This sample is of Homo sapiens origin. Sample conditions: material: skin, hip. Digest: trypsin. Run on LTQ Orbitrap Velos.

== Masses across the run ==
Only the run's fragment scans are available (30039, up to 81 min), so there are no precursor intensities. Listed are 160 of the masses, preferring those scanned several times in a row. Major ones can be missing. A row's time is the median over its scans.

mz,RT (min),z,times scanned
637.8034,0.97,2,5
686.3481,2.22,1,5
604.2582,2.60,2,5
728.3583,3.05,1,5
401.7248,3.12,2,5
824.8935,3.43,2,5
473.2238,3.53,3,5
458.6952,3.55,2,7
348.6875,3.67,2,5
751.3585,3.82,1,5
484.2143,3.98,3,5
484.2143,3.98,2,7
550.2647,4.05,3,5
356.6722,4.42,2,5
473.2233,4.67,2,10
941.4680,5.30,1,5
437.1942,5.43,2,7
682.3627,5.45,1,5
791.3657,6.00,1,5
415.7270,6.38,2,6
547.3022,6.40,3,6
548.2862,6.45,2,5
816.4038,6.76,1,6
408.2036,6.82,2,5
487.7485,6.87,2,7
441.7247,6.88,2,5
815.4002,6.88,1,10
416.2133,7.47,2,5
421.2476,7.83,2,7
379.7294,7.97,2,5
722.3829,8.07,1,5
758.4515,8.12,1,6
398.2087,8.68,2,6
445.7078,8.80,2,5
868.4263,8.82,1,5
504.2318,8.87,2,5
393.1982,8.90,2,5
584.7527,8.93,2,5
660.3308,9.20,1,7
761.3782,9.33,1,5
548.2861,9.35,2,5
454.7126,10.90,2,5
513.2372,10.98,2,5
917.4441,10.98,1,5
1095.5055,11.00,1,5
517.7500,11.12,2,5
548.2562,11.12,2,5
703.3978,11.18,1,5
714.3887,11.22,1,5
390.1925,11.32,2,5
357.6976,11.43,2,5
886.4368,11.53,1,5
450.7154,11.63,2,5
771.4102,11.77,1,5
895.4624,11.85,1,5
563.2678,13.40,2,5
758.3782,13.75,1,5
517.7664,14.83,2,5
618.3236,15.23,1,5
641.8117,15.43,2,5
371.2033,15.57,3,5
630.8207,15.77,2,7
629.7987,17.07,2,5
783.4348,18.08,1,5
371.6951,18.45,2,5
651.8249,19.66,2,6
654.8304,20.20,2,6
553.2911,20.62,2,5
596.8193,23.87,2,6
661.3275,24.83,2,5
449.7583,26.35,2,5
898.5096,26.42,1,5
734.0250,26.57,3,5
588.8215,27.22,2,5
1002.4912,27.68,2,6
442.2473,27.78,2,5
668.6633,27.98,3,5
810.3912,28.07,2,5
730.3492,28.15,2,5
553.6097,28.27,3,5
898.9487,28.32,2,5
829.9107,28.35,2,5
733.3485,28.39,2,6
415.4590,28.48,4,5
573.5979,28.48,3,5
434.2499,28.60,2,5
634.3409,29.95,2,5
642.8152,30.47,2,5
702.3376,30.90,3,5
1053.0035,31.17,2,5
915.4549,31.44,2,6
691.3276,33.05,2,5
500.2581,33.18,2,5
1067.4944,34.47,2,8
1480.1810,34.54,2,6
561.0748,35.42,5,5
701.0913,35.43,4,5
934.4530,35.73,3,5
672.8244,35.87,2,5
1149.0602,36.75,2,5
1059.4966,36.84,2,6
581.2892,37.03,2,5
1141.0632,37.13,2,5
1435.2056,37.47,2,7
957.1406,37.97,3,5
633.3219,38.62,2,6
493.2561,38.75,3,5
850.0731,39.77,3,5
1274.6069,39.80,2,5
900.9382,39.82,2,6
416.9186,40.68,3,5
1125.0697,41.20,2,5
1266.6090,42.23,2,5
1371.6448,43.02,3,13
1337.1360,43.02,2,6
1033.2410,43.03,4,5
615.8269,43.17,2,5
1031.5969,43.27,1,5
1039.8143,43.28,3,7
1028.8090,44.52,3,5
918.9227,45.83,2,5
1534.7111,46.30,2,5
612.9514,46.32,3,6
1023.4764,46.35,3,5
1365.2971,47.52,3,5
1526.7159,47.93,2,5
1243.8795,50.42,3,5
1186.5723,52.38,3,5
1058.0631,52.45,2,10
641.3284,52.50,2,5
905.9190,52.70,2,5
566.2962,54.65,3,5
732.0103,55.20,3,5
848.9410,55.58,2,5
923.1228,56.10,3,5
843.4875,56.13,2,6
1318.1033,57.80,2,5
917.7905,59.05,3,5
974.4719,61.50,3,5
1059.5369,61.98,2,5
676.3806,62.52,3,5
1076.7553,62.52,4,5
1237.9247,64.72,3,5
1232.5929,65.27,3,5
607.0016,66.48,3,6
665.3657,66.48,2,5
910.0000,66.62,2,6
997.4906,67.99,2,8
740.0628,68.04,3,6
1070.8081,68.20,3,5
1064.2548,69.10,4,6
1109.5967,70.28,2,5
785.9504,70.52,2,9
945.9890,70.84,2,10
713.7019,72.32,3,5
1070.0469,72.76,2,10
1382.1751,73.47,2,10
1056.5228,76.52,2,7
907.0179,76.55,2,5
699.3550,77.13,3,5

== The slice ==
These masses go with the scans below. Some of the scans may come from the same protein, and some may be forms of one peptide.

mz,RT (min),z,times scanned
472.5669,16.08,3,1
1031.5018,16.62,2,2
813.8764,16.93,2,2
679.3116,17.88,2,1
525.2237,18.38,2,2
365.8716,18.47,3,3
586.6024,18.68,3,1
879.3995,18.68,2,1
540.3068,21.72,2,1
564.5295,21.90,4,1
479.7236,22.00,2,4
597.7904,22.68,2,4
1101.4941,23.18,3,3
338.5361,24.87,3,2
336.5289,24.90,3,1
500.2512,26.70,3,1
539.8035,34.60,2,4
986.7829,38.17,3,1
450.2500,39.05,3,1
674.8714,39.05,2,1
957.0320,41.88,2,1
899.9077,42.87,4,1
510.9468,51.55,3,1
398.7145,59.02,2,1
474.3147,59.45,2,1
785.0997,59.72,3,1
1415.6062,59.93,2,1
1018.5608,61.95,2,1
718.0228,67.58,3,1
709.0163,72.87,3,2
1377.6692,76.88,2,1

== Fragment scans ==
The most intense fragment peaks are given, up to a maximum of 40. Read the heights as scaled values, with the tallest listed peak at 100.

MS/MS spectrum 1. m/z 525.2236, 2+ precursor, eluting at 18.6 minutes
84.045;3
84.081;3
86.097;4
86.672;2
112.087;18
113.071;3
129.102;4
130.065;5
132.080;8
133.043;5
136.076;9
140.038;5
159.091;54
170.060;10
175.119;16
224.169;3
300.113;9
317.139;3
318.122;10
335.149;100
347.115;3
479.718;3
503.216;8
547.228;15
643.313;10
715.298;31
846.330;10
Identified fragments:
- 112.087: R-NH3 immonium
- 133.043: C(cam) immonium
- 159.091: W immonium
- 175.119: y(1)
- 317.139: y(2)-H2O
- 318.122: y(2)-NH3
- 335.149: y(2)
- 347.115: b(2)
- 503.216: b(3)
- 547.228: y(4)
- 715.298: b(5)
- 846.330: y(6)-NH3
Rank 1: WC[Carbamidomethyl]RPDC[Carbamidomethyl]R
Posterior probability: 98%
Close rivals: n/a
Protein: Keratin-associated protein 1-1 (KRTAP1-1, Q07627) (or a close relative)

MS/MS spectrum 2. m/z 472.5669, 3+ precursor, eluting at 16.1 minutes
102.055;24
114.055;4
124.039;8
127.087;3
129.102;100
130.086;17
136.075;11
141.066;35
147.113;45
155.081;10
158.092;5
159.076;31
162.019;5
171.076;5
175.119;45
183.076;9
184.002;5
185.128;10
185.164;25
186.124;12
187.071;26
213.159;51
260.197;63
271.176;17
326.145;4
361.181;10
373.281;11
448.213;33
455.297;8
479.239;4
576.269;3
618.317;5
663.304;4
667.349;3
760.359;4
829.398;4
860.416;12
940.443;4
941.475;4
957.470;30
Identified fragments:
- 102.055: E immonium
- 158.092: y(1)-NH3
- 159.076: a(2)
- 175.119: y(1)
- 187.071: b(2)
- 361.181: y(3)
- 448.213: y(4)
- 479.239: y(10)²⁺
- 618.317: y(6)
- 860.416: y(9)
- 940.443: y(10)-NH3
- 957.470: y(10)
Rank 1: GESGKPGANGLSGER
Posterior probability: 99%
Close rivals: n/a
Protein: Collagen alpha-1(III) chain (COL3A1, P02461)

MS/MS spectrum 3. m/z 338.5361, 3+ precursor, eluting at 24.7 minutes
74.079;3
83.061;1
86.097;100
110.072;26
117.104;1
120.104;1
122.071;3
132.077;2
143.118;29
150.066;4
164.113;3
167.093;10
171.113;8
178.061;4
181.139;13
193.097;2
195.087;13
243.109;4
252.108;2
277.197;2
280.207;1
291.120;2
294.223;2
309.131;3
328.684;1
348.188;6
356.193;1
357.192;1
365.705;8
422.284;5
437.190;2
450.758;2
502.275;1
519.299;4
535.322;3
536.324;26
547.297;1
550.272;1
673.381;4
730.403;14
Identified fragments:
- 86.097: L/I immonium
- 110.072: H immonium
- 143.118: a(2)
- 164.113: y(1)-NH3
- 167.093: int. GH-CO
- 171.113: b(2)
- 181.139: y(1)
- 195.087: int. GH
- 243.109: int. NQ
- 252.108: int. HN
- 277.197: y(2)-NH3
- 294.223: y(2)
- 309.131: int. GHN
- 328.684: y(5)-NH3²⁺
- 356.193: int. NQI
- 357.192: y(6)-NH3²⁺
- 365.705: y(6)²⁺
- 422.284: y(3)
- 437.190: int. GHNQ
- 450.758: y(8)²⁺
- 519.299: y(4)-NH3
- 536.324: y(4)
- 673.381: y(5)
- 730.403: y(6)
Rank 1: LGLGHNQIR[Label:13C(6)]
Posterior probability: 99%
Close rivals: n/a
Protein: Biglycan (BGN, P21810)

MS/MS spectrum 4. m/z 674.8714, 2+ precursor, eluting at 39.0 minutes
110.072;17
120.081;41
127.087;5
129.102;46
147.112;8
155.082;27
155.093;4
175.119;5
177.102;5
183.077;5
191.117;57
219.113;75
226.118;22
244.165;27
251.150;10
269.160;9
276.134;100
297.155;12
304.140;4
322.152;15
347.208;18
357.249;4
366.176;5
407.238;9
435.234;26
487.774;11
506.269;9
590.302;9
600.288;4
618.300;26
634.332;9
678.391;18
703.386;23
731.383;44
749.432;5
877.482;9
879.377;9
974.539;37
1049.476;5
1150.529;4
Identified fragments:
- 110.072: H immonium
- 120.081: F immonium
- 127.087: int. PG-CO
- 129.102: y(1)-H2O
- 147.112: y(1)
- 155.082: int. PG
- 191.117: a(2)
- 219.113: b(2)
- 226.118: int. PGA
- 244.165: y(2)
- 251.150: int. HL
- 276.134: b(3)
- 297.155: int. PGAA
- 304.140: int. PSH-H2O
- 322.152: int. PSH
- 357.249: y(3)
- 435.234: int. PSHL
- 487.774: y(10)²⁺
- 678.391: y(6)
- 749.432: y(7)
- 877.482: y(9)
- 974.539: y(10)
Rank 1: AFGVPGAAPSHLPK
Posterior probability: 99%
Close rivals: n/a
Protein: Retroviral-like aspartic protease 1 (ASPRV1, Q53RT3)

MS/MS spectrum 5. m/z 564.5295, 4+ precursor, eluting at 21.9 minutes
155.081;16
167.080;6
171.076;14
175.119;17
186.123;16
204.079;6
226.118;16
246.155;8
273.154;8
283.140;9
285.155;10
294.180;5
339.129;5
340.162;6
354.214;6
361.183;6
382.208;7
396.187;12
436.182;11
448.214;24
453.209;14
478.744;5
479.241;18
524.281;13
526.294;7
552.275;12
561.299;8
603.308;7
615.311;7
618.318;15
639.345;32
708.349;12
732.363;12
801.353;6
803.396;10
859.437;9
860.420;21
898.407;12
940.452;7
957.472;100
Identified fragments:
- 155.081: int. PG
- 171.076: int. P[Oxidation]G
- 175.119: y(1)
- 186.123: int. KG
- 226.118: int. PGA
- 273.154: int. SGK
- 285.155: int. QGV
- 340.162: int. PGAN
- 354.214: int. KPGA
- 361.183: y(3)
- 448.214: y(4)
- 479.241: y(10)²⁺
- 526.294: int. P[Oxidation]QGVK
- 561.299: y(5)
- 603.308: b(20)³⁺
- 615.311: y(13)²⁺
- 618.318: y(6)
- 708.349: y(15)²⁺
- 732.363: y(7)
- 803.396: y(8)
- 860.420: y(9)
- 940.452: y(10)-NH3
- 957.472: y(10)
Rank 1: GSP[Oxidation]GP[Oxidation]QGVKGESGKPGANGLSGER
Posterior probability: 35%
Close rivals: n/a
Protein: Collagen alpha-1(III) chain (COL3A1, P02461), if the peptide is right

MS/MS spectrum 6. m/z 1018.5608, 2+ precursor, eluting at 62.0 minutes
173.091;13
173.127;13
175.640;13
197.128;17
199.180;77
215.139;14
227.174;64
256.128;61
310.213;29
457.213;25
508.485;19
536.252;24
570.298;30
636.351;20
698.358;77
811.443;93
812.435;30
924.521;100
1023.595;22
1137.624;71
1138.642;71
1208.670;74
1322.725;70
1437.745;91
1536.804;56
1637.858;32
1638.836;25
Identified fragments:
- 173.091: int. TA
- 197.128: int. LT-H2O
- 199.180: a(2)
- 215.139: int. LT
- 227.174: b(2)
- 310.213: b(3)-H2O
- 457.213: y(4)
- 570.298: y(5)
- 698.358: y(6)
- 811.443: y(7)
- 924.521: y(8)
- 1023.595: y(9)
- 1137.624: y(10)
- 1208.670: y(11)
- 1322.725: y(12)
- 1437.745: y(13)
- 1536.804: y(14)
- 1637.858: y(15)
Rank 1: ILTATVDNANVLLQID[Dehydrated]NAR
Posterior probability: 85%
Close rivals: n/a
Protein: Keratin, type I cytoskeletal 14 (KRT14, P02533) (or a close relative)

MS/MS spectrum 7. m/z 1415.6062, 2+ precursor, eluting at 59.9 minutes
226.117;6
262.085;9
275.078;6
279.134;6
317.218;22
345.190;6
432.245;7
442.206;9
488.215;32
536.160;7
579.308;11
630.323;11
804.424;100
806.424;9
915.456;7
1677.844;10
Identified fragments:
- 226.117: int. PGA
- 262.085: b(2)
- 275.078: int. NC[Carbamidomethyl]
- 317.218: y(3)
- 432.245: y(4)
- 488.215: int. PGAFD
- 536.160: b(4)
- 579.308: y(5)
- 804.424: y(8)
- 915.456: y(9)-H2O
Rank 1: NM[Oxidation]NC[Carbamidomethyl]IEM[Oxidation]GGNPLENSGFEPGAFDGLK
Posterior probability: 90%
Close rivals: n/a
Protein: Biglycan (BGN, P21810)

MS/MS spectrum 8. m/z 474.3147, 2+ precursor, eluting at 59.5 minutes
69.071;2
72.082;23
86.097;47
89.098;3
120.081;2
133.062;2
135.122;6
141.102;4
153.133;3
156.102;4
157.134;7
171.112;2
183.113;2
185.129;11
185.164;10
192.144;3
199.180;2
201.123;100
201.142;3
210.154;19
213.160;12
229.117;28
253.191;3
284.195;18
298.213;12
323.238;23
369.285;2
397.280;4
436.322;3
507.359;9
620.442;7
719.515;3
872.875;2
Identified fragments:
- 72.082: V immonium
- 86.097: L/I immonium
- 135.122: y(1)-H2O
- 153.133: y(1)
- 157.134: int. LA-CO
- 171.112: int. AV
- 185.129: int. LA
- 185.164: int. VL-CO
- 192.144: y(2)-H2O
- 201.123: a(2)
- 210.154: y(2)
- 213.160: int. VL
- 229.117: b(2)
- 284.195: int. LAV
- 323.238: y(3)
- 397.280: int. LAVL
- 436.322: y(4)
- 719.515: y(7)
Rank 1: IDLAVLLGK[Label:13C(6)]
Posterior probability: 98%
Close rivals: n/a
Protein: Ubiquitin-associated protein 2-like (UBAP2L, Q14157)

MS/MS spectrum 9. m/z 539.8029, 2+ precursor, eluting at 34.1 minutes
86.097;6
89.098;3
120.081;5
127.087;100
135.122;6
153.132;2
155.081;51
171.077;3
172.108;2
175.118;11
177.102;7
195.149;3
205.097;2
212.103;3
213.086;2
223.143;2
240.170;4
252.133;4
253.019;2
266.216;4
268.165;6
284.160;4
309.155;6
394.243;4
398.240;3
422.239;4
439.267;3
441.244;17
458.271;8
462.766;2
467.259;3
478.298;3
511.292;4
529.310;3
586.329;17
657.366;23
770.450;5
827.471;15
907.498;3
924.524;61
Identified fragments:
- 86.097: L/I immonium
- 127.087: a(2)
- 155.081: b(2)
- 171.077: int. P[Oxidation]G
- 175.118: y(1)
- 252.133: b(3)
- 268.165: int. PGL
- 284.160: int. P[Oxidation]GL
- 309.155: b(4)
- 394.243: a(5)
- 422.239: b(5)
- 441.244: y(4)-NH3
- 458.271: y(4)
- 462.766: y(10)²⁺
- 467.259: int. PGLAGA
- 511.292: y(11)²⁺
- 529.310: y(5)
- 586.329: y(6)
- 657.366: y(7)
- 770.450: y(8)
- 827.471: y(9)
- 907.498: y(10)-NH3
- 924.524: y(10)
Rank 1: GPPGLAGAP[Oxidation]GLR
Posterior probability: 70%
Close rivals: n/a
Protein: Collagen alpha-1(III) chain (COL3A1, P02461), if the peptide is right

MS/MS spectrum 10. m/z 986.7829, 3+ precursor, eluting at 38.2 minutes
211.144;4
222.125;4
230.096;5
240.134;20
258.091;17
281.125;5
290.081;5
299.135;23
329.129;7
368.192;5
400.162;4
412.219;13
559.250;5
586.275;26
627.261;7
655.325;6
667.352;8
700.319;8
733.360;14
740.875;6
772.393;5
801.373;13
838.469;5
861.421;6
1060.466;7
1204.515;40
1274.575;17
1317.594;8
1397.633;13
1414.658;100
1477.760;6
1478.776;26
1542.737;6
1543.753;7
Identified fragments:
- 211.144: b(2)
- 230.096: int. PC[Carbamidomethyl]-CO
- 258.091: int. PC[Carbamidomethyl]
- 281.125: int. PSN-H2O
- 290.081: int. C[Carbamidomethyl]E
- 299.135: int. PSN
- 329.129: int. PC[Carbamidomethyl]A
- 412.219: b(4)
- 586.275: y(5)
- 700.319: y(6)
- 801.373: y(7)
- 1060.466: y(9)
- 1204.515: y(11)
- 1317.594: y(12)
- 1397.633: y(13)-NH3
- 1414.658: y(13)
- 1542.737: y(14)
- 1543.753: y(14) 13C
Rank 1: LPSNPC[Carbamidomethyl]ATTNAC[Carbamidomethyl]EKPIGSC[Carbamidomethyl]VTNPC[Carbamidomethyl]GPR
Posterior probability: 90%
Close rivals: n/a
Protein: Keratin, type I cuticular Ha3-II (KRT33B, Q14525) (or a close relative)

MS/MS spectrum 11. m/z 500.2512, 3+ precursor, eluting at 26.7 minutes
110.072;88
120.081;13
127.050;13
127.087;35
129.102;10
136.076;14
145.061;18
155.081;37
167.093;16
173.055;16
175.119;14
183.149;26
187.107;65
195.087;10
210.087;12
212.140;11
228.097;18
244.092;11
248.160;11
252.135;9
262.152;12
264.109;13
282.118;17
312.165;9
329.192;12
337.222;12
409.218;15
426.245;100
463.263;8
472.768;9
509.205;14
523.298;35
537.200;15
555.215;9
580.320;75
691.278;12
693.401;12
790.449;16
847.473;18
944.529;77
Identified fragments:
- 110.072: H immonium
- 127.087: int. PG-CO
- 145.061: a(2)
- 155.081: int. PG
- 167.093: int. GH-CO
- 173.055: b(2)
- 175.119: y(1)
- 195.087: int. GH
- 252.135: int. PGP
- 262.152: y(5)²⁺
- 264.109: int. SGH-H2O
- 282.118: int. SGH
- 312.165: y(3)-NH3
- 329.192: y(3)
- 409.218: y(4)-NH3
- 426.245: y(4)
- 472.768: y(10)²⁺
- 523.298: y(5)
- 537.200: b(6)-H2O
- 555.215: b(6)
- 580.320: y(6)
- 691.278: b(8)-H2O
- 693.401: y(7)
- 790.449: y(8)
- 847.473: y(9)
- 944.529: y(10)
Rank 1: DGTSGHPGPIGPPGPR
Posterior probability: 99%
Close rivals: n/a
Protein: Collagen alpha-1(III) chain (COL3A1, P02461)

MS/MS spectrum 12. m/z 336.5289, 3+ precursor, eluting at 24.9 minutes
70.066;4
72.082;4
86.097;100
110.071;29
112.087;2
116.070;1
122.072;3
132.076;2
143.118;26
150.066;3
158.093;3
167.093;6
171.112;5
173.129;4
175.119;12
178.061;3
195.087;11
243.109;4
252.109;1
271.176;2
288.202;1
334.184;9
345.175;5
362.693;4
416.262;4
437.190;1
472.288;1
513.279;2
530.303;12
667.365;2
Compared with scan 3, this peptide measures about 6.02 Da lighter. The peaks in common include scan 3's b(2). Shifted by that mass: scan 3's y(1) to 175.119, y(2) to 288.202, y(3) to 416.262, y(4) to 530.303, y(5) to 667.365.
Identified fragments:
- 86.097: L/I immonium
- 110.071: H immonium
- 112.087: R-NH3 immonium
- 143.118: a(2)
- 158.093: y(1)-NH3
- 167.093: int. GH-CO
- 171.112: b(2)
- 175.119: y(1)
- 195.087: int. GH
- 243.109: int. NQ
- 252.109: int. HN
- 271.176: y(2)-NH3
- 288.202: y(2)
- 334.184: y(5)²⁺
- 362.693: y(6)²⁺
- 416.262: y(3)
- 437.190: int. GHNQ
- 513.279: y(4)-NH3
- 530.303: y(4)
- 667.365: y(5)
Rank 1: LGLGHNQIR
Posterior probability: 99%
Close rivals: n/a
Protein: Biglycan (BGN, P21810)

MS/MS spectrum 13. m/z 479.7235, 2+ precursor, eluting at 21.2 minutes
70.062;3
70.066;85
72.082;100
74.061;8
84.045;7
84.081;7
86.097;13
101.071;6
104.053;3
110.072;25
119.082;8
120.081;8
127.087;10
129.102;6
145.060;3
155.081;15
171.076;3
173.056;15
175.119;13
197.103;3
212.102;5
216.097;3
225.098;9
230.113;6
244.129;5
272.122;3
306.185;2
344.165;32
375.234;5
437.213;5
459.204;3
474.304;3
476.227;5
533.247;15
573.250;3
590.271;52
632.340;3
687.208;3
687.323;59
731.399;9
Identified fragments:
- 70.066: P immonium
- 72.082: V immonium
- 104.053: M immonium
- 127.087: int. PG-CO
- 145.060: a(2)
- 155.081: int. PG
- 173.056: b(2)
- 175.119: y(1)
- 212.102: int. PGG
- 244.129: a(3)
- 272.122: b(3)
- 344.165: y(7)²⁺
- 459.204: y(4)-NH3
- 476.227: y(4)
- 533.247: y(5)
- 590.271: y(6)
- 687.323: y(7)
Rank 1: DGVPGGPGM[Oxidation]R
Posterior probability: 98%
Close rivals: n/a
Protein: Collagen alpha-1(III) chain (COL3A1, P02461)

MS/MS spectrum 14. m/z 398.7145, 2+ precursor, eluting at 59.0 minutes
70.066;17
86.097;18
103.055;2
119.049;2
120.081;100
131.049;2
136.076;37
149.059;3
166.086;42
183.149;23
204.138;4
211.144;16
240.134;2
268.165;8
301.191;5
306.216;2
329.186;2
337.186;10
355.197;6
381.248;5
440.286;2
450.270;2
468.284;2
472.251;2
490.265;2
Identified fragments:
- 70.066: P immonium
- 86.097: L/I immonium
- 120.081: F immonium
- 136.076: Y immonium
- 166.086: y(1)
- 183.149: a(2)
- 211.144: b(2)
- 268.165: int. PIG
- 306.216: b(3)-H2O
- 355.197: int. PIGS
- 381.248: b(4)
- 440.286: a(5)
- 450.270: b(5)-H2O
- 468.284: b(5)
Rank 1: LPIGSYF
Posterior probability: 95%
Close rivals: n/a
Protein: Mimecan (OGN, P20774)

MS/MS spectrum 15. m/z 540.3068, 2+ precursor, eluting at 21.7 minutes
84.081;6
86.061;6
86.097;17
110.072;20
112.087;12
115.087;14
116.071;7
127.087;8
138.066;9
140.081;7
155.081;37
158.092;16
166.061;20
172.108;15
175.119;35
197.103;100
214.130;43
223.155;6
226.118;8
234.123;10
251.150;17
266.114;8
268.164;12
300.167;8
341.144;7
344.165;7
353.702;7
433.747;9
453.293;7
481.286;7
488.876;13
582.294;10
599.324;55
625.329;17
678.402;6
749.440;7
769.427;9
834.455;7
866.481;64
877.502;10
Identified fragments:
- 86.097: L/I immonium
- 112.087: R-NH3 immonium
- 127.087: int. PG-CO
- 155.081: int. PG
- 158.092: y(1)-NH3
- 175.119: y(1)
- 197.103: b(2)-NH3
- 214.130: b(2)
- 226.118: int. PGA
- 268.164: int. PGL
- 300.167: y(7)²⁺
- 353.702: b(8)²⁺
- 433.747: y(10)²⁺
- 453.293: a(5)
- 481.286: b(5)
- 582.294: y(7)-NH3
- 599.324: y(7)
- 769.427: y(9)
- 834.455: b(10)
- 866.481: y(10)
Rank 1: GRPGLPGAAGAR
Posterior probability: 99%
Close rivals: n/a
Protein: Collagen alpha-1(III) chain (COL3A1, P02461)

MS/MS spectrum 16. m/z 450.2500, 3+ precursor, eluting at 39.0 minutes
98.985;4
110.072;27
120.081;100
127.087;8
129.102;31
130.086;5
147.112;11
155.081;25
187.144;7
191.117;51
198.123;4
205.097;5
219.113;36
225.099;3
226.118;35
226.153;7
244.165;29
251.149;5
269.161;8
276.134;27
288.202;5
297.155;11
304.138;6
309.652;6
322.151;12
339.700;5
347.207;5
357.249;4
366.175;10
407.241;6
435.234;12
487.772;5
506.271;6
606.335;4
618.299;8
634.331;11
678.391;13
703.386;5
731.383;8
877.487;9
The same neutral mass as scan 4, in a different charge state and at about the same time. Shared peaks include that scan's b(2), b(3), y(1), y(2), y(3), y(6), y(9) and y(10)²⁺.
Identified fragments:
- 110.072: H immonium
- 120.081: F immonium
- 127.087: int. PG-CO
- 129.102: y(1)-H2O
- 130.086: y(1)-NH3
- 147.112: y(1)
- 155.081: int. PG
- 191.117: a(2)
- 205.097: int. FG
- 219.113: b(2)
- 225.099: int. SH
- 226.118: int. PGA
- 226.153: y(2)-H2O
- 244.165: y(2)
- 251.149: int. HL
- 276.134: b(3)
- 297.155: int. PGAA
- 304.138: int. PSH-H2O
- 322.151: int. PSH
- 339.700: y(6)²⁺
- 357.249: y(3)
- 435.234: int. PSHL
- 487.772: y(10)²⁺
- 678.391: y(6)
- 877.487: y(9)
Rank 1: AFGVPGAAPSHLPK
Posterior probability: 99%
Close rivals: n/a
Protein: Retroviral-like aspartic protease 1 (ASPRV1, Q53RT3)

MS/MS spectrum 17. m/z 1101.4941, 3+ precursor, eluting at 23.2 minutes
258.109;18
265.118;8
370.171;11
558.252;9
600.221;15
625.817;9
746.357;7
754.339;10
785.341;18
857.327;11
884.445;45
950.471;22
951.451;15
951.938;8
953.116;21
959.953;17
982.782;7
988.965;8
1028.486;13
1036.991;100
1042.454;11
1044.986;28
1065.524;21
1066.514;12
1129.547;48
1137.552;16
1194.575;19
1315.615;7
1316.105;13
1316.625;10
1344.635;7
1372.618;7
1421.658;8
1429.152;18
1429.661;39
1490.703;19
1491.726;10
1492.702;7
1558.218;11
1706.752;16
Identified fragments:
- 258.109: int. P[Oxidation]GS
- 558.252: int. P[Oxidation]GSDGK
- 625.817: y(13)²⁺
- 950.471: y(10)
- 951.451: y(20)-NH3²⁺
- 959.953: y(20)²⁺
- 1028.486: y(22)-NH3²⁺
- 1036.991: y(22)²⁺
- 1129.547: y(24)²⁺
- 1315.615: y(28)²⁺
- 1316.105: y(28)²⁺ 13C
- 1372.618: y(30)²⁺
- 1429.152: y(31)²⁺
- 1429.661: y(31)²⁺ 13C
Rank 1: GMP[Oxidation]GSP[Oxidation]GGP[Oxidation]GSDGKPGPP[Oxidation]GSQGESGRP[Oxidation]GPP[Oxidation]GPSGPR
Posterior probability: 35%
Close rivals: n/a
Protein: Collagen alpha-1(III) chain (COL3A1, P02461), if the peptide is right

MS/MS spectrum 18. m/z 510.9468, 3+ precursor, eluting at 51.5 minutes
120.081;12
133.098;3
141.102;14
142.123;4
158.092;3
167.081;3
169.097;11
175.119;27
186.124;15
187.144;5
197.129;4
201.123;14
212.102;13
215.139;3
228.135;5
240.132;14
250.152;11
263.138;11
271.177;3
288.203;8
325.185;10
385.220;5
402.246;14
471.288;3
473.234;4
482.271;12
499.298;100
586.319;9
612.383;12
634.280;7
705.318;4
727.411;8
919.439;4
Identified fragments:
- 120.081: F immonium
- 158.092: y(1)-NH3
- 175.119: y(1)
- 187.144: a(2)
- 197.129: b(2)-H2O
- 212.102: int. PN
- 215.139: b(2)
- 228.135: int. NL
- 250.152: y(4)²⁺
- 271.177: y(2)-NH3
- 288.203: y(2)
- 325.185: int. IPN
- 385.220: y(3)-NH3
- 402.246: y(3)
- 471.288: b(4)
- 473.234: int. TAK[Carbamidomethyl]D
- 482.271: y(4)-NH3
- 499.298: y(4)
- 586.319: b(5)
- 612.383: y(5)
- 727.411: y(6)
Rank 1: LTAK[Carbamidomethyl]DFADIPNLR
Posterior probability: 65%
Close rivals: n/a
Protein: Mimecan (OGN, P20774), if the peptide is right

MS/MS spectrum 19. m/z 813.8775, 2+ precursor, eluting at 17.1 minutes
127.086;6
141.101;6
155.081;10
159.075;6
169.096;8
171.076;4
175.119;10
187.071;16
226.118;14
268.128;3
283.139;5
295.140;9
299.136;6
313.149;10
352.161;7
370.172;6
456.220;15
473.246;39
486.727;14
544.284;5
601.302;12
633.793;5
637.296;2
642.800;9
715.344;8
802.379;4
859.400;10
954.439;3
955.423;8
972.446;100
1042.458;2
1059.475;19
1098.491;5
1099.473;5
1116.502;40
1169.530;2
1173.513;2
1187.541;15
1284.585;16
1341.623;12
Identified fragments:
- 127.086: int. GP-CO
- 141.101: int. PA-CO
- 155.081: int. GP
- 159.075: a(2)
- 169.096: int. PA
- 171.076: int. P[Oxidation]G
- 175.119: y(1)
- 187.071: b(2)
- 226.118: int. GPA
- 268.128: b(3)-H2O
- 283.139: int. GPAG
- 299.136: int. P[Oxidation]GQ
- 313.149: int. PAGS
- 370.172: int. AP[Oxidation]GQ
- 456.220: y(4)-NH3
- 473.246: y(4)
- 486.727: y(10)²⁺
- 544.284: y(5)
- 601.302: y(6)
- 633.793: y(14)-H2O²⁺
- 637.296: b(8)-H2O
- 642.800: y(14)²⁺
- 715.344: y(7)
- 802.379: y(8)
- 859.400: y(9)
- 954.439: y(10)-H2O
- 955.423: y(10)-NH3
- 972.446: y(10)
- 1042.458: y(11)-NH3
- 1059.475: y(11)
- 1098.491: y(12)-H2O
- 1099.473: y(12)-NH3
- 1116.502: y(12)
- 1169.530: y(13)-H2O
- 1187.541: y(13)
- 1284.585: y(14)
- 1341.623: y(15)
Rank 1: GEVGPAGSP[Oxidation]GSNGAP[Oxidation]GQR
Posterior probability: 75%
Close rivals: n/a
Protein: Collagen alpha-1(III) chain (COL3A1, P02461), if the peptide is right

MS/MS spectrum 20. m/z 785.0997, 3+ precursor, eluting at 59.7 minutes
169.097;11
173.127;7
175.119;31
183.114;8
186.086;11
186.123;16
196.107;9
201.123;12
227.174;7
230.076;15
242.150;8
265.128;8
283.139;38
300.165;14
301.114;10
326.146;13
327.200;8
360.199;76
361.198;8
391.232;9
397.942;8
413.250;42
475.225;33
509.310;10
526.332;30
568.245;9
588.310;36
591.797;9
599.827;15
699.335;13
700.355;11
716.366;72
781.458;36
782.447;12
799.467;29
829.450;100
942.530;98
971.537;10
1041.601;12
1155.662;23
Identified fragments:
- 173.127: int. TV-CO
- 175.119: y(1)
- 183.114: int. TV-H2O
- 186.086: int. NA
- 201.123: int. TV
- 227.174: int. IL
- 230.076: int. DN
- 242.150: int. LQ
- 283.139: b(2)-NH3
- 300.165: b(2)
- 301.114: int. DNA
- 327.200: int. NVL
- 360.199: y(3)
- 391.232: b(7)-H2O²⁺
- 413.250: b(3)
- 475.225: y(4)
- 509.310: b(4)-NH3
- 526.332: b(4)
- 588.310: y(5)
- 599.827: b(11)²⁺
- 699.335: y(6)-NH3
- 716.366: y(6)
- 781.458: b(7)-H2O
- 782.447: b(7)-NH3
- 799.467: b(7)
- 829.450: y(7)
- 942.530: y(8)
- 1041.601: y(9)
Rank 1: [Carbamidomethyl]-NKILTATVDNANVLLQIDNAR
Posterior probability: 50%
Close rivals: NK[Carbamidomethyl]ILTATVDNANVLLQIDNAR (25%)
Protein: Keratin, type I cytoskeletal 14 (KRT14, P02533) (or a close relative), if the peptide is right

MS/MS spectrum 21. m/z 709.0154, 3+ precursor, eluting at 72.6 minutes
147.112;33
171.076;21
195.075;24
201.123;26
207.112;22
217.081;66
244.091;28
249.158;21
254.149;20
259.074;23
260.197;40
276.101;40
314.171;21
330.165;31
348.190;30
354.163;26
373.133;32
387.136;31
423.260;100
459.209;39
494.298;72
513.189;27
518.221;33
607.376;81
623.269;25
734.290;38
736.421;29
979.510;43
Identified fragments:
- 147.112: y(1)
- 217.081: b(2)
- 244.091: int. NE
- 260.197: y(2)
- 276.101: int. M[Oxidation]Q
- 314.171: int. ELA
- 330.165: b(3)
- 348.190: int. LAY
- 373.133: int. NEE
- 423.260: y(3)
- 459.209: b(4)
- 494.298: y(4)
- 607.376: y(5)
- 734.290: b(6)
- 736.421: y(6)
- 979.510: y(8)
Rank 1: TDLEM[Oxidation]QIEGLNEELAYLK
Posterior probability: 99%
Close rivals: n/a
Protein: Keratin, type I cytoskeletal 15 (KRT15, P19012) (or a close relative)

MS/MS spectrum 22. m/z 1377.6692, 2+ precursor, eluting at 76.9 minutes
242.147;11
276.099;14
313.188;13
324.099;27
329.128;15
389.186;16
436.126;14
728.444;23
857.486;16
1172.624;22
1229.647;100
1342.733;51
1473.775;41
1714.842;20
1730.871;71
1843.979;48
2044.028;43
Identified fragments:
- 276.099: int. M[Oxidation]Q
- 313.188: int. QLA
- 324.099: b(2)
- 389.186: int. M[Oxidation]QL
- 728.444: y(6)
- 857.486: y(7)
- 1172.624: y(10)
- 1229.647: y(11)
- 1342.733: y(12)
- 1473.775: y(13)
- 1730.871: y(15)
- 1843.979: y(16)
Rank 1: YC[Carbamidomethyl]M[Oxidation]QLAQIQEMIGSVEEQLAQLR
Posterior probability: 90%
Close rivals: n/a
Protein: Keratin, type I cytoskeletal 14 (KRT14, P02533) (or a close relative)

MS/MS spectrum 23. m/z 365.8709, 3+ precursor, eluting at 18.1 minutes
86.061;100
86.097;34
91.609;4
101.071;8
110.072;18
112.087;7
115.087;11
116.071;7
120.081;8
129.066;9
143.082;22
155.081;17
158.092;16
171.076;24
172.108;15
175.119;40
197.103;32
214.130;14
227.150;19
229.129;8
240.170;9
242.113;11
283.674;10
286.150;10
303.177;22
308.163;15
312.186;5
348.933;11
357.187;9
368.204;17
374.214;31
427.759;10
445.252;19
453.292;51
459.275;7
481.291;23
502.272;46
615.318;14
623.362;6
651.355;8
Compared with scan 15, the neutral mass is about 15.99 Da heavier. Shared peaks include that scan's b(2), b(5) and y(1). Moved by the same mass, divided by the ion's charge: that scan's y(7) to 615.318, y(7)²⁺ to 308.163.
Identified fragments:
- 86.097: L/I immonium
- 101.071: int. GA-CO
- 112.087: R-NH3 immonium
- 115.087: int. AA-CO
- 129.066: int. GA
- 143.082: int. AA
- 155.081: int. PG
- 158.092: y(1)-NH3
- 171.076: int. P[Oxidation]G
- 175.119: y(1)
- 197.103: b(2)-NH3
- 214.130: b(2)
- 229.129: y(2)-NH3
- 242.113: int. P[Oxidation]GA
- 286.150: y(3)-NH3
- 303.177: y(3)
- 308.163: y(7)²⁺
- 357.187: y(4)-NH3
- 368.204: b(4)
- 374.214: y(4)
- 445.252: y(5)
- 453.292: a(5)
- 481.291: b(5)
- 502.272: y(6)
- 615.318: y(7)
- 623.362: a(7)
- 651.355: b(7)
Rank 1: GRPGLP[Oxidation]GAAGAR
Posterior probability: 90%
Close rivals: n/a
Protein: Collagen alpha-1(III) chain (COL3A1, P02461)

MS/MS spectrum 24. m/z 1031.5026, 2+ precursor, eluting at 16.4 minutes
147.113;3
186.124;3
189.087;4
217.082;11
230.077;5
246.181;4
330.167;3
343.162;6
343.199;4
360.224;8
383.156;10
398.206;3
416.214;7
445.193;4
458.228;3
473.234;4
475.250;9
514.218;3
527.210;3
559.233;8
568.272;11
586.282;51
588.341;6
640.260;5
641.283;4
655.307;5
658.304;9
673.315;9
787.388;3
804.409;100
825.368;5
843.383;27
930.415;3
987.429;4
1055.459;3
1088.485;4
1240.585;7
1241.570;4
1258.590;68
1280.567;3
Identified fragments: nothing assigned
Rank 1: not identified

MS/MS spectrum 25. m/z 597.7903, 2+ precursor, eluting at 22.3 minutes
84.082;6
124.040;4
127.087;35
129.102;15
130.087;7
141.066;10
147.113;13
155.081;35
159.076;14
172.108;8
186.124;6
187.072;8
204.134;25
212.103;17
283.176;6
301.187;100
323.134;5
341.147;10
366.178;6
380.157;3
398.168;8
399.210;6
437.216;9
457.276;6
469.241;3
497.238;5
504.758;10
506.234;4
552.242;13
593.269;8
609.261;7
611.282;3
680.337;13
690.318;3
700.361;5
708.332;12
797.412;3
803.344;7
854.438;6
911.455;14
Identified fragments:
- 84.082: K-NH3 immonium
- 127.087: int. PG-CO
- 129.102: y(1)-H2O
- 130.087: y(1)-NH3
- 147.113: y(1)
- 155.081: int. PG
- 159.076: a(2)
- 186.124: y(2)-H2O
- 187.072: b(2)
- 204.134: y(2)
- 212.103: int. PGG
- 283.176: y(3)-H2O
- 301.187: y(3)
- 323.134: b(4)-H2O
- 341.147: b(4)
- 366.178: int. PGGPG
- 380.157: b(5)-H2O
- 398.168: b(5)
- 399.210: y(9)²⁺
- 437.216: int. PGGPGA
- 457.276: y(5)
- 497.238: int. PGADGV
- 504.758: y(12)²⁺
- 552.242: b(7)
- 700.361: y(8)
- 797.412: y(9)
- 854.438: y(10)
- 911.455: y(11)
Rank 1: GEPGGPGADGVPGK
Posterior probability: 99%
Close rivals: n/a
Protein: Collagen alpha-1(III) chain (COL3A1, P02461)

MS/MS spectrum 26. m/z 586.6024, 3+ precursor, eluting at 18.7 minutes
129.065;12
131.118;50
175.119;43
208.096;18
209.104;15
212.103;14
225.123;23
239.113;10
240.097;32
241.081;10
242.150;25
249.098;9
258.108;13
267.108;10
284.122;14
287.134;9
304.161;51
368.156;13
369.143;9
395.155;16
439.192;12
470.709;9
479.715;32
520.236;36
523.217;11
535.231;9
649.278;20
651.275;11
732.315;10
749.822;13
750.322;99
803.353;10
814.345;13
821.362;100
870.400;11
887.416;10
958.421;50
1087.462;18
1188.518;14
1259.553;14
Identified fragments:
- 175.119: y(1)
- 209.104: int. HA
- 225.123: b(2)-NH3
- 239.113: int. EH-CO
- 240.097: int. QE-H2O
- 242.150: b(2)
- 249.098: int. EH-H2O
- 258.108: int. QE
- 267.108: int. EH
- 287.134: y(2)-NH3
- 304.161: y(2)
- 368.156: int. TEH
- 439.192: int. ATEH
- 470.709: y(8)-H2O²⁺
- 479.715: y(8)²⁺
- 520.236: y(4)
- 535.231: y(9)-H2O²⁺
- 649.278: y(5)
- 732.315: y(6)-H2O
- 749.822: y(13)-H2O²⁺
- 750.322: y(6)
- 803.353: y(7)-H2O
- 814.345: y(14)-NH3²⁺
- 821.362: y(7)
- 958.421: y(8)
- 1087.462: y(9)
- 1188.518: y(10)
- 1259.553: y(11)
Rank 1: LQQEATEHATESEER
Posterior probability: 99%
Close rivals: n/a
Protein: EMILIN-1 (EMILIN1, Q9Y6C2)

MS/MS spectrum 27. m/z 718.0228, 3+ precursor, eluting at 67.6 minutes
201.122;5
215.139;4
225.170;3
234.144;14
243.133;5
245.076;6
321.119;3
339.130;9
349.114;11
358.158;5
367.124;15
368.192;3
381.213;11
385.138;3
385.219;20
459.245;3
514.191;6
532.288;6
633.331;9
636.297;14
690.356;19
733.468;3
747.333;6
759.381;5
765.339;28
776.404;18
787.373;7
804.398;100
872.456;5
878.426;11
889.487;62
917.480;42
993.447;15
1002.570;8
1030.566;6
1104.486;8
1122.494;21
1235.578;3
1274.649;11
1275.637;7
Identified fragments:
- 215.139: int. IE-CO
- 234.144: y(2)
- 243.133: int. IE
- 245.076: int. ED
- 358.158: int. IED
- 368.192: b(3)-NH3
- 381.213: y(3)
- 385.219: b(3)
- 459.245: b(8)²⁺
- 532.288: b(4)
- 633.331: b(5)
- 636.297: y(6)
- 690.356: b(6)
- 747.333: y(7)-H2O
- 765.339: y(7)
- 776.404: a(7)
- 787.373: b(7)-NH3
- 804.398: b(7)
- 878.426: y(8)
- 889.487: a(8)
- 917.480: b(8)
- 993.447: y(9)
- 1002.570: a(9)
- 1030.566: b(9)
- 1104.486: y(10)-H2O
- 1122.494: y(10)
- 1235.578: y(11)
Rank 1: RLDFTGNLIEDIED[Dehydrated]GTFSK
Posterior probability: 60%
Close rivals: RLDFTGNLIEDIEDGT[Dehydrated]FSK (25%)
Protein: Mimecan (OGN, P20774)

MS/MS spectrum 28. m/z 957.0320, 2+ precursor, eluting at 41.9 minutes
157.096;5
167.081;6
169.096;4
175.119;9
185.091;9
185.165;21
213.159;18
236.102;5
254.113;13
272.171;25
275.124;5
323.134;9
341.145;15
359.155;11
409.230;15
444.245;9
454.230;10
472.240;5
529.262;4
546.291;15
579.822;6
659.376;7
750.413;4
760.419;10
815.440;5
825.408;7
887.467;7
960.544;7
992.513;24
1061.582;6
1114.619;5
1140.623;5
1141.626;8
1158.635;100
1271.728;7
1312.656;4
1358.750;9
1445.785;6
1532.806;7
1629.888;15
Identified fragments:
- 157.096: int. PS-CO
- 167.081: int. PS-H2O
- 169.096: int. AP
- 175.119: y(1)
- 185.091: int. PS
- 185.165: a(2)
- 213.159: b(2)
- 272.171: y(2)
- 275.124: int. HH
- 359.155: int. PSSS
- 409.230: y(3)
- 472.240: int. PSSSL
- 529.262: y(4)-NH3
- 546.291: y(4)
- 579.822: y(10)²⁺
- 659.376: y(5)
- 760.419: y(6)
- 815.440: y(15)²⁺
- 960.544: y(8)
- 1061.582: y(9)
- 1140.623: y(10)-H2O
- 1158.635: y(10)
- 1271.728: y(11)
- 1358.750: y(12)
- 1445.785: y(13)
- 1532.806: y(14)
- 1629.888: y(15)
Rank 1: VIAPSSSLPTSLTIHHPR
Posterior probability: 99%
Close rivals: n/a
Protein: Desmoglein-1 (DSG1, Q02413)

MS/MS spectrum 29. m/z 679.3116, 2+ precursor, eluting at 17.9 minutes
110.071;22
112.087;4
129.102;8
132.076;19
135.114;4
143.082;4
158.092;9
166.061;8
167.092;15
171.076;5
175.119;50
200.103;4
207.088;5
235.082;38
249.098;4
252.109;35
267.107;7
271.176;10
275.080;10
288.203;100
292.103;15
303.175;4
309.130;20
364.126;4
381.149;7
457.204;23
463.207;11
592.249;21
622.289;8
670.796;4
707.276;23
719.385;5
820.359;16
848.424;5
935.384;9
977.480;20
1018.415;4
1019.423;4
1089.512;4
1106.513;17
Identified fragments:
- 110.071: H immonium
- 112.087: R-NH3 immonium
- 158.092: y(1)-NH3
- 175.119: y(1)
- 235.082: b(2)-NH3
- 249.098: int. HE-H2O
- 252.109: b(2)
- 267.107: int. HE
- 271.176: y(2)-NH3
- 288.203: y(2)
- 364.126: b(3)-NH3
- 381.149: b(3)
- 592.249: b(9)²⁺
- 622.289: y(9)²⁺
- 670.796: prec-NH3²⁺
- 719.385: y(5)
- 848.424: y(6)
- 1106.513: y(8)
Rank 1: NHEEEMK[Carbamidomethyl]DLR
Posterior probability: 65%
Close rivals: NHEEEM[Carbamidomethyl]KDLR (5%)
Protein: Keratin, type I cytoskeletal 10 (KRT10, P13645) (or a close relative), if the peptide is right

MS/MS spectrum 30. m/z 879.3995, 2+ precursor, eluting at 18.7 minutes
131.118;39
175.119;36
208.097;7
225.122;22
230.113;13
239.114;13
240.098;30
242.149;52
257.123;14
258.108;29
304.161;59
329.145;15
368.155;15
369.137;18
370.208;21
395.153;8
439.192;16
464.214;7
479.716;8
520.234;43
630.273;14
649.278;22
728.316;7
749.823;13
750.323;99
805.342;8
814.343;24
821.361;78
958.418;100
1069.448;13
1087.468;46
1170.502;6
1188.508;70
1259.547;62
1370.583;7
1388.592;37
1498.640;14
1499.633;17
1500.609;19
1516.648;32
Same neutral mass as scan 26, at another charge and at about the same time. Shared peaks include scan 26's y(5), y(6), y(7), y(8), y(8)²⁺, y(9), y(10) and y(11).
Identified fragments:
- 175.119: y(1)
- 225.122: b(2)-NH3
- 230.113: int. QE-CO
- 240.098: int. QE-H2O
- 242.149: b(2)
- 257.123: int. QQ
- 258.108: int. QE
- 304.161: y(2)
- 329.145: int. QEA
- 368.155: int. TEH
- 370.208: b(3)
- 439.192: int. ATEH
- 479.716: y(8)²⁺
- 520.234: y(4)
- 630.273: y(11)²⁺
- 649.278: y(5)
- 749.823: y(13)-H2O²⁺
- 750.323: y(6)
- 814.343: y(14)-NH3²⁺
- 821.361: y(7)
- 958.418: y(8)
- 1069.448: y(9)-H2O
- 1087.468: y(9)
- 1170.502: y(10)-H2O
- 1188.508: y(10)
- 1259.547: y(11)
- 1370.583: y(12)-H2O
- 1388.592: y(12)
- 1498.640: y(13)-H2O
- 1499.633: y(13)-NH3
- 1516.648: y(13)
Rank 1: LQQEATEHATESEER
Posterior probability: 99%
Close rivals: n/a
Protein: EMILIN-1 (EMILIN1, Q9Y6C2)

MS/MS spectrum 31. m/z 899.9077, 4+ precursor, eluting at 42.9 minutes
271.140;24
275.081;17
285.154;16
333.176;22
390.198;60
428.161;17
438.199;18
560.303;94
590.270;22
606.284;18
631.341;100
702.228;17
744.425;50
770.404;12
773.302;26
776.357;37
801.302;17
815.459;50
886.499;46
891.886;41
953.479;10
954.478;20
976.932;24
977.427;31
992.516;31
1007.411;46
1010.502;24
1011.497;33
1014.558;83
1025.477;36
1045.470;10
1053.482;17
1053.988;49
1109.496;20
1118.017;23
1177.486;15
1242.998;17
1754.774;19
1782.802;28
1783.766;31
Identified fragments:
- 271.140: int. GGVG
- 275.081: int. C[Carbamidomethyl]GG
- 285.154: int. GVGA
- 333.176: y(3)
- 390.198: y(4)
- 428.161: int. P[Oxidation]GPC[Carbamidomethyl]
- 438.199: int. P[Oxidation]GPP[Oxidation]G
- 560.303: y(6)
- 590.270: int. P[Oxidation]GHPGQ
- 631.341: y(7)
- 744.425: y(8)
- 815.459: y(9)
- 886.499: y(10)
- 891.886: b(20)²⁺
- 1007.411: b(11)
- 1014.558: y(12)
- 1177.486: b(13)
Rank 1: GSEGSP[Oxidation]GHPGQP[Oxidation]GPP[Oxidation]GPP[Oxidation]GAP[Oxidation]GPC[Carbamidomethyl]C[Carbamidomethyl]GGVGAAAIAGIGGEK
Posterior probability: 30%
Close rivals: n/a
Protein: Collagen alpha-1(III) chain (COL3A1, P02461), if the peptide is right

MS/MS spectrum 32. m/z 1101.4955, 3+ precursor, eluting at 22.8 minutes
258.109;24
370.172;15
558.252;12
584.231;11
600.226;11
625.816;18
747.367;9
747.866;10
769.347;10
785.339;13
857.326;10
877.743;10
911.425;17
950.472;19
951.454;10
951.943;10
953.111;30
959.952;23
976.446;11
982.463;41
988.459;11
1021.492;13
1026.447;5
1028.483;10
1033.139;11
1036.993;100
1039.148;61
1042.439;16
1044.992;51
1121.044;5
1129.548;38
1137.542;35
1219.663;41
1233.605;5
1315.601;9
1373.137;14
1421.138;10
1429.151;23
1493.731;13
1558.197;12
Identified fragments:
- 258.109: int. GSP[Oxidation]
- 558.252: int. P[Oxidation]GSDGK
- 625.816: y(13)²⁺
- 911.425: y(19)²⁺
- 950.472: y(10)
- 951.454: y(20)-NH3²⁺
- 959.952: y(20)²⁺
- 988.459: y(21)²⁺
- 1028.483: y(22)-NH3²⁺
- 1036.993: y(22)²⁺
- 1121.044: y(24)-NH3²⁺
- 1129.548: y(24)²⁺
- 1233.605: y(13)-NH3
- 1315.601: y(28)²⁺
- 1429.151: y(31)²⁺
Rank 1: GM[Oxidation]PGSP[Oxidation]GGP[Oxidation]GSDGKPGPP[Oxidation]GSQGESGRP[Oxidation]GPP[Oxidation]GPSGPR
Posterior probability: 20%
Close rivals: GMP[Oxidation]GSP[Oxidation]GGP[Oxidation]GSDGKPGPP[Oxidation]GSQGESGRP[Oxidation]GP[Oxidation]PGPSGPR (15%)
Protein: Collagen alpha-1(III) chain (COL3A1, P02461), if the peptide is right

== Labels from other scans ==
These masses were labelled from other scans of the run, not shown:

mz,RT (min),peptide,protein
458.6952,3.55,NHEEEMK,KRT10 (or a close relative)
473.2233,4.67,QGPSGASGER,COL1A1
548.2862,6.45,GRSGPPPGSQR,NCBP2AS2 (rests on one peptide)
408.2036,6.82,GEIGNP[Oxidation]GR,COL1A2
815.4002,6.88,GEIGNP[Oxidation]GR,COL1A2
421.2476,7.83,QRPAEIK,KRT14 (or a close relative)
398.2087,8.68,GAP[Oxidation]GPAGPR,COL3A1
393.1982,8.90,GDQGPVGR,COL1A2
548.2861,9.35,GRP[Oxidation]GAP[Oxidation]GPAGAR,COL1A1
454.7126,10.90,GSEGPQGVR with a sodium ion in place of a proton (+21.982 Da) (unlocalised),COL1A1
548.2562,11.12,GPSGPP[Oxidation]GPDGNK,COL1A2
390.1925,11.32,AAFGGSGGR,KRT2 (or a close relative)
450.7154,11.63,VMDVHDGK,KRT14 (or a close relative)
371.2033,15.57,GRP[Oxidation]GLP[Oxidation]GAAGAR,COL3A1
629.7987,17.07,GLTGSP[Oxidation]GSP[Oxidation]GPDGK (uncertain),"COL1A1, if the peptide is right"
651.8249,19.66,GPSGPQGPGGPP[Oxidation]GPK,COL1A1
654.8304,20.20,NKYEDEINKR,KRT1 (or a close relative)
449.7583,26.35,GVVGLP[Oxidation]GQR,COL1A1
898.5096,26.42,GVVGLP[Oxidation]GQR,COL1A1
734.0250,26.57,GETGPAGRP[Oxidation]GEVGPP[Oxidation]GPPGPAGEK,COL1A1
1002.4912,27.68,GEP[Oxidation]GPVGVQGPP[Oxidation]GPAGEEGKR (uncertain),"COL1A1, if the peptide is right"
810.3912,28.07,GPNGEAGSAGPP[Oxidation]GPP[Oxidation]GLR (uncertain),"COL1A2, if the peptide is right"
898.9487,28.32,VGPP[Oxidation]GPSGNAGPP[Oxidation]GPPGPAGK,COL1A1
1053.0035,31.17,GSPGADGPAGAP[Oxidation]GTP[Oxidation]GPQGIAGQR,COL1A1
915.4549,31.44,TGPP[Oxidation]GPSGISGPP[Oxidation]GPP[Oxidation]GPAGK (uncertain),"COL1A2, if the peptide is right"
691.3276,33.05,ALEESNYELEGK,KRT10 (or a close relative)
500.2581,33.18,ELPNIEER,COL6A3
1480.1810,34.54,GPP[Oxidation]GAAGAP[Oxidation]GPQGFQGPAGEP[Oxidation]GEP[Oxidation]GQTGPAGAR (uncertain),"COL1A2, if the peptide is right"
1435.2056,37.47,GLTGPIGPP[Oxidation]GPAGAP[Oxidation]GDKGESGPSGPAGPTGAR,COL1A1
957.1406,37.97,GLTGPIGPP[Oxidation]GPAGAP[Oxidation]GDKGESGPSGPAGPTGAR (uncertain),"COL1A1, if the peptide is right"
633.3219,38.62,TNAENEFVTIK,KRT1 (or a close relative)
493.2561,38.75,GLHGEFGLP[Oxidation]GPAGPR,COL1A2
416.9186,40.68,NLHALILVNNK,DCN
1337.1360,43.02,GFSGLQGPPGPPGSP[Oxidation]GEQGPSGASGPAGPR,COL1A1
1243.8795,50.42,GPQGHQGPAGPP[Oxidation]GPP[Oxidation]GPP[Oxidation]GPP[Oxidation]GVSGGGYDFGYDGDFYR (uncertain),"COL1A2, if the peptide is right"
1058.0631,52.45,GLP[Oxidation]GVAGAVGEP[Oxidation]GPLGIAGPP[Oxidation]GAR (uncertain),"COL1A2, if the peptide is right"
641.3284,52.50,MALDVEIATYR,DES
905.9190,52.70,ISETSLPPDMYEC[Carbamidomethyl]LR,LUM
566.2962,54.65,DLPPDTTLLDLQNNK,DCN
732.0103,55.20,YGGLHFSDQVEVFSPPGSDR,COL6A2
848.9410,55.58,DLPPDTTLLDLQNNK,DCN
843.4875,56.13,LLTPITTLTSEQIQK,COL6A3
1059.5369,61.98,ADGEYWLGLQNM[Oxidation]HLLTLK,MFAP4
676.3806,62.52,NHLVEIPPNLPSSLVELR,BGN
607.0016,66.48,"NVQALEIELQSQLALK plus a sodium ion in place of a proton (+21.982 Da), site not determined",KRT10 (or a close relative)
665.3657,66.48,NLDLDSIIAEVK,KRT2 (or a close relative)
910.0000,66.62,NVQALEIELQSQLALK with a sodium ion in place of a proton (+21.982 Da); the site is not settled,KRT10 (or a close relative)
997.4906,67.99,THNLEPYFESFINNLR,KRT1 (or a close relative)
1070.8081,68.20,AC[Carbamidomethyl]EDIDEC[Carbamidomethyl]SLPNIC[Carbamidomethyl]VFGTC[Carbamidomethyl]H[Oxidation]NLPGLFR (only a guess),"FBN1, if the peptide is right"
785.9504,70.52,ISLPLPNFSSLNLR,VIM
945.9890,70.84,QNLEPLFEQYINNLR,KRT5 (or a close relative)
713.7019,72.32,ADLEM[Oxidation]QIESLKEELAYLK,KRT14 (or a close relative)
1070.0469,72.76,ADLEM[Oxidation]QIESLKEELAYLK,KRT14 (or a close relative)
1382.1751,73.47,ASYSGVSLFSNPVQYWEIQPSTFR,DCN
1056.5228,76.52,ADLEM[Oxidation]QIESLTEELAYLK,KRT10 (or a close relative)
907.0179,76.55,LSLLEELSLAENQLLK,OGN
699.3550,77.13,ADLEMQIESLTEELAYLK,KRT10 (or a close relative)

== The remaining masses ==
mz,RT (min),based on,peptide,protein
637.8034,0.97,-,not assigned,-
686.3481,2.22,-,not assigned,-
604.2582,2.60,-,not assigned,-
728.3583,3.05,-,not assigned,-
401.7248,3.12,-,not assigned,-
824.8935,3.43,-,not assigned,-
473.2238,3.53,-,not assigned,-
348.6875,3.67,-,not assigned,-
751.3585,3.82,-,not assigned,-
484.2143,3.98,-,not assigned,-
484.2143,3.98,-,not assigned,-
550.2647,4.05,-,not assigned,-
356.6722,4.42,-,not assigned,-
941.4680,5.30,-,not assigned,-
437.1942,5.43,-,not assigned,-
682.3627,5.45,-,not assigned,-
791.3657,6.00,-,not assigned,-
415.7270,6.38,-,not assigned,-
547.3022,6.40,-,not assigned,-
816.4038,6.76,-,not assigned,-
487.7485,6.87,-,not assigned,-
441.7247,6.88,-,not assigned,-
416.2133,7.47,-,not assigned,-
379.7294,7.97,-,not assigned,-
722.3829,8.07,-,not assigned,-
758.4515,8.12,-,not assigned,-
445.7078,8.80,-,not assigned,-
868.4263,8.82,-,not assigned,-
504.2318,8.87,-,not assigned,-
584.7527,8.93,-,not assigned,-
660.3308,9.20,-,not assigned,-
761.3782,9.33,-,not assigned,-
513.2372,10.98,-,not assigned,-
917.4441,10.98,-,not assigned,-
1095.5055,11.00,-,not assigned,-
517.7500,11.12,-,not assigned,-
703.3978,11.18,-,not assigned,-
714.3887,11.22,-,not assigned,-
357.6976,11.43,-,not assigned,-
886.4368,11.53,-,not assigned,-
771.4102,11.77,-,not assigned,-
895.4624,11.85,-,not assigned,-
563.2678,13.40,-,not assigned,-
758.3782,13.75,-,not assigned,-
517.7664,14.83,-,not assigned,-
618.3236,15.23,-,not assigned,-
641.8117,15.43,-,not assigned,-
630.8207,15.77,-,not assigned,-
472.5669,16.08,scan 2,GESGKPGANGLSGER,COL3A1
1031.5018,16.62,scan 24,not assigned,-
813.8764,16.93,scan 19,GEVGPAGSP[Oxidation]GSNGAP[Oxidation]GQR (uncertain),"COL3A1, if the peptide is right"
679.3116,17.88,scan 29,NHEEEMK[Carbamidomethyl]DLR (uncertain),"KRT10 (or a close relative), if the peptide is right"
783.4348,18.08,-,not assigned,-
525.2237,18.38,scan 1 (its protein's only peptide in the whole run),WC[Carbamidomethyl]RPDC[Carbamidomethyl]R,KRTAP1-1 (or a close relative) (rests on one peptide)
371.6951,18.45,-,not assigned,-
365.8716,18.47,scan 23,GRPGLP[Oxidation]GAAGAR,COL3A1
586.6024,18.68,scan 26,LQQEATEHATESEER,EMILIN1
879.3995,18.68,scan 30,LQQEATEHATESEER,EMILIN1
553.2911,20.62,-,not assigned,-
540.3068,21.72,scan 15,GRPGLPGAAGAR,COL3A1
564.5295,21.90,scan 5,GSP[Oxidation]GP[Oxidation]QGVKGESGKPGANGLSGER (only a guess),"COL3A1, if the peptide is right"
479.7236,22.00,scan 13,DGVPGGPGM[Oxidation]R,COL3A1
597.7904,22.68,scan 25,GEPGGPGADGVPGK,COL3A1
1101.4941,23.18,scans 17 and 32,GMP[Oxidation]GSP[Oxidation]GGP[Oxidation]GSDGKPGPP[Oxidation]GSQGESGRP[Oxidation]GPP[Oxidation]GPSGPR (only a guess),"COL3A1, if the peptide is right"
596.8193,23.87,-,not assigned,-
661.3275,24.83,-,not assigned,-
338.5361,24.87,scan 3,LGLGHNQIR[Label:13C(6)],BGN
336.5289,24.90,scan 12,LGLGHNQIR,BGN
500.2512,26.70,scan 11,DGTSGHPGPIGPPGPR,COL3A1
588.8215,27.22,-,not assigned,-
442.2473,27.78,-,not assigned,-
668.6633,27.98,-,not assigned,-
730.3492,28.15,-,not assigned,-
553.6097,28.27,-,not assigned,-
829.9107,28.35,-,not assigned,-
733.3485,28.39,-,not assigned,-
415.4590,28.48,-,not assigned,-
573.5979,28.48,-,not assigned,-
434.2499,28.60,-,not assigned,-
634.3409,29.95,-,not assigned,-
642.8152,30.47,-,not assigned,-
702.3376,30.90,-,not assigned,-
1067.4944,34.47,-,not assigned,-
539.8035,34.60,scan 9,GPPGLAGAP[Oxidation]GLR (uncertain),"COL3A1, if the peptide is right"
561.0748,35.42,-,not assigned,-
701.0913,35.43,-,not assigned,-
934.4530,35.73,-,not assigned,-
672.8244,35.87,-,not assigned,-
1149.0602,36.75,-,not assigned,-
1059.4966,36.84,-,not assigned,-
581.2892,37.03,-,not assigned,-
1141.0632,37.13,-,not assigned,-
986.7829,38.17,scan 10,LPSNPC[Carbamidomethyl]ATTNAC[Carbamidomethyl]EKPIGSC[Carbamidomethyl]VTNPC[Carbamidomethyl]GPR,KRT33B (or a close relative)
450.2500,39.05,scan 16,AFGVPGAAPSHLPK,ASPRV1
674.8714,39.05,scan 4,AFGVPGAAPSHLPK,ASPRV1
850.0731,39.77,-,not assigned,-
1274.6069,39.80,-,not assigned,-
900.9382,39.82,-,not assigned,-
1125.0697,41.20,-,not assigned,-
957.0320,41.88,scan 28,VIAPSSSLPTSLTIHHPR,DSG1
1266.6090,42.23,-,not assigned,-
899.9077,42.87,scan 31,GSEGSP[Oxidation]GHPGQP[Oxidation]GPP[Oxidation]GPP[Oxidation]GAP[Oxidation]GPC[Carbamidomethyl]C[Carbamidomethyl]GGVGAAAIAGIGGEK (only a guess),"COL3A1, if the peptide is right"
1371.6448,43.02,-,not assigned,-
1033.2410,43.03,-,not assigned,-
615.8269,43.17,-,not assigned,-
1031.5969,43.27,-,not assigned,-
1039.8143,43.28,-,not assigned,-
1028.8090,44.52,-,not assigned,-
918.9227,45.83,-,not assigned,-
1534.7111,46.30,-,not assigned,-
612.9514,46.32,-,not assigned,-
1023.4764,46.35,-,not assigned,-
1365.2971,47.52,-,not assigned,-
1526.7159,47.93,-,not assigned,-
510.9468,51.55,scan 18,LTAK[Carbamidomethyl]DFADIPNLR (uncertain),"OGN, if the peptide is right"
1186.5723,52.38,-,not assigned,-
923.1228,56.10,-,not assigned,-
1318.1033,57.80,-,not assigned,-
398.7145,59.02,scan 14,LPIGSYF,OGN
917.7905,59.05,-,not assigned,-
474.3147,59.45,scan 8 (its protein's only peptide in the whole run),IDLAVLLGK[Label:13C(6)],UBAP2L (rests on one peptide)
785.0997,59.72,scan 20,[Carbamidomethyl]-NKILTATVDNANVLLQIDNAR (only a guess),"KRT14 (or a close relative), if the peptide is right"
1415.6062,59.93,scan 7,NM[Oxidation]NC[Carbamidomethyl]IEM[Oxidation]GGNPLENSGFEPGAFDGLK,BGN
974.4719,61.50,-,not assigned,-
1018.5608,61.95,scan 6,ILTATVDNANVLLQID[Dehydrated]NAR,KRT14 (or a close relative)
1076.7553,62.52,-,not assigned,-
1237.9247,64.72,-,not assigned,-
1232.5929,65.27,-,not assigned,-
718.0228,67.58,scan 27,RLDFTGNLIEDIED[Dehydrated]GTFSK (site uncertain),OGN
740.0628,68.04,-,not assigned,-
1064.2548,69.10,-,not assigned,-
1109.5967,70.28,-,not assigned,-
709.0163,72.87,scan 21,TDLEM[Oxidation]QIEGLNEELAYLK,KRT15 (or a close relative)
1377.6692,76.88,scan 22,YC[Carbamidomethyl]M[Oxidation]QLAQIQEMIGSVEEQLAQLR,KRT14 (or a close relative)

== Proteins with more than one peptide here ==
- Scans 2, 11, 13, 15, 23 and 25: 5 peptides of Collagen alpha-1(III) chain (COL3A1, P02461). These scans cover residues 309-320, 527-536, 744-757, 978-992 and 1151-1166 of its 1466 residues. Scans 5, 9, 17, 19, 31 and 32 may belong here too.
- Scans 3, 7 and 12: 2 peptides of Biglycan (BGN, P21810). These scans cover residues 184-209 and 258-266 of its 368 residues.
- Scans 6 and 22: 2 peptides of Keratin, type I cytoskeletal 14 (KRT14, P02533). These scans cover residues 176-194 and 366-388 of its 472 residues. Scan 20 may belong here too.
- Scans 14 and 27: 2 peptides of Mimecan (OGN, P20774). These scans cover residues 147-165 and 292-298 of its 298 residues. Scan 18 may belong here too.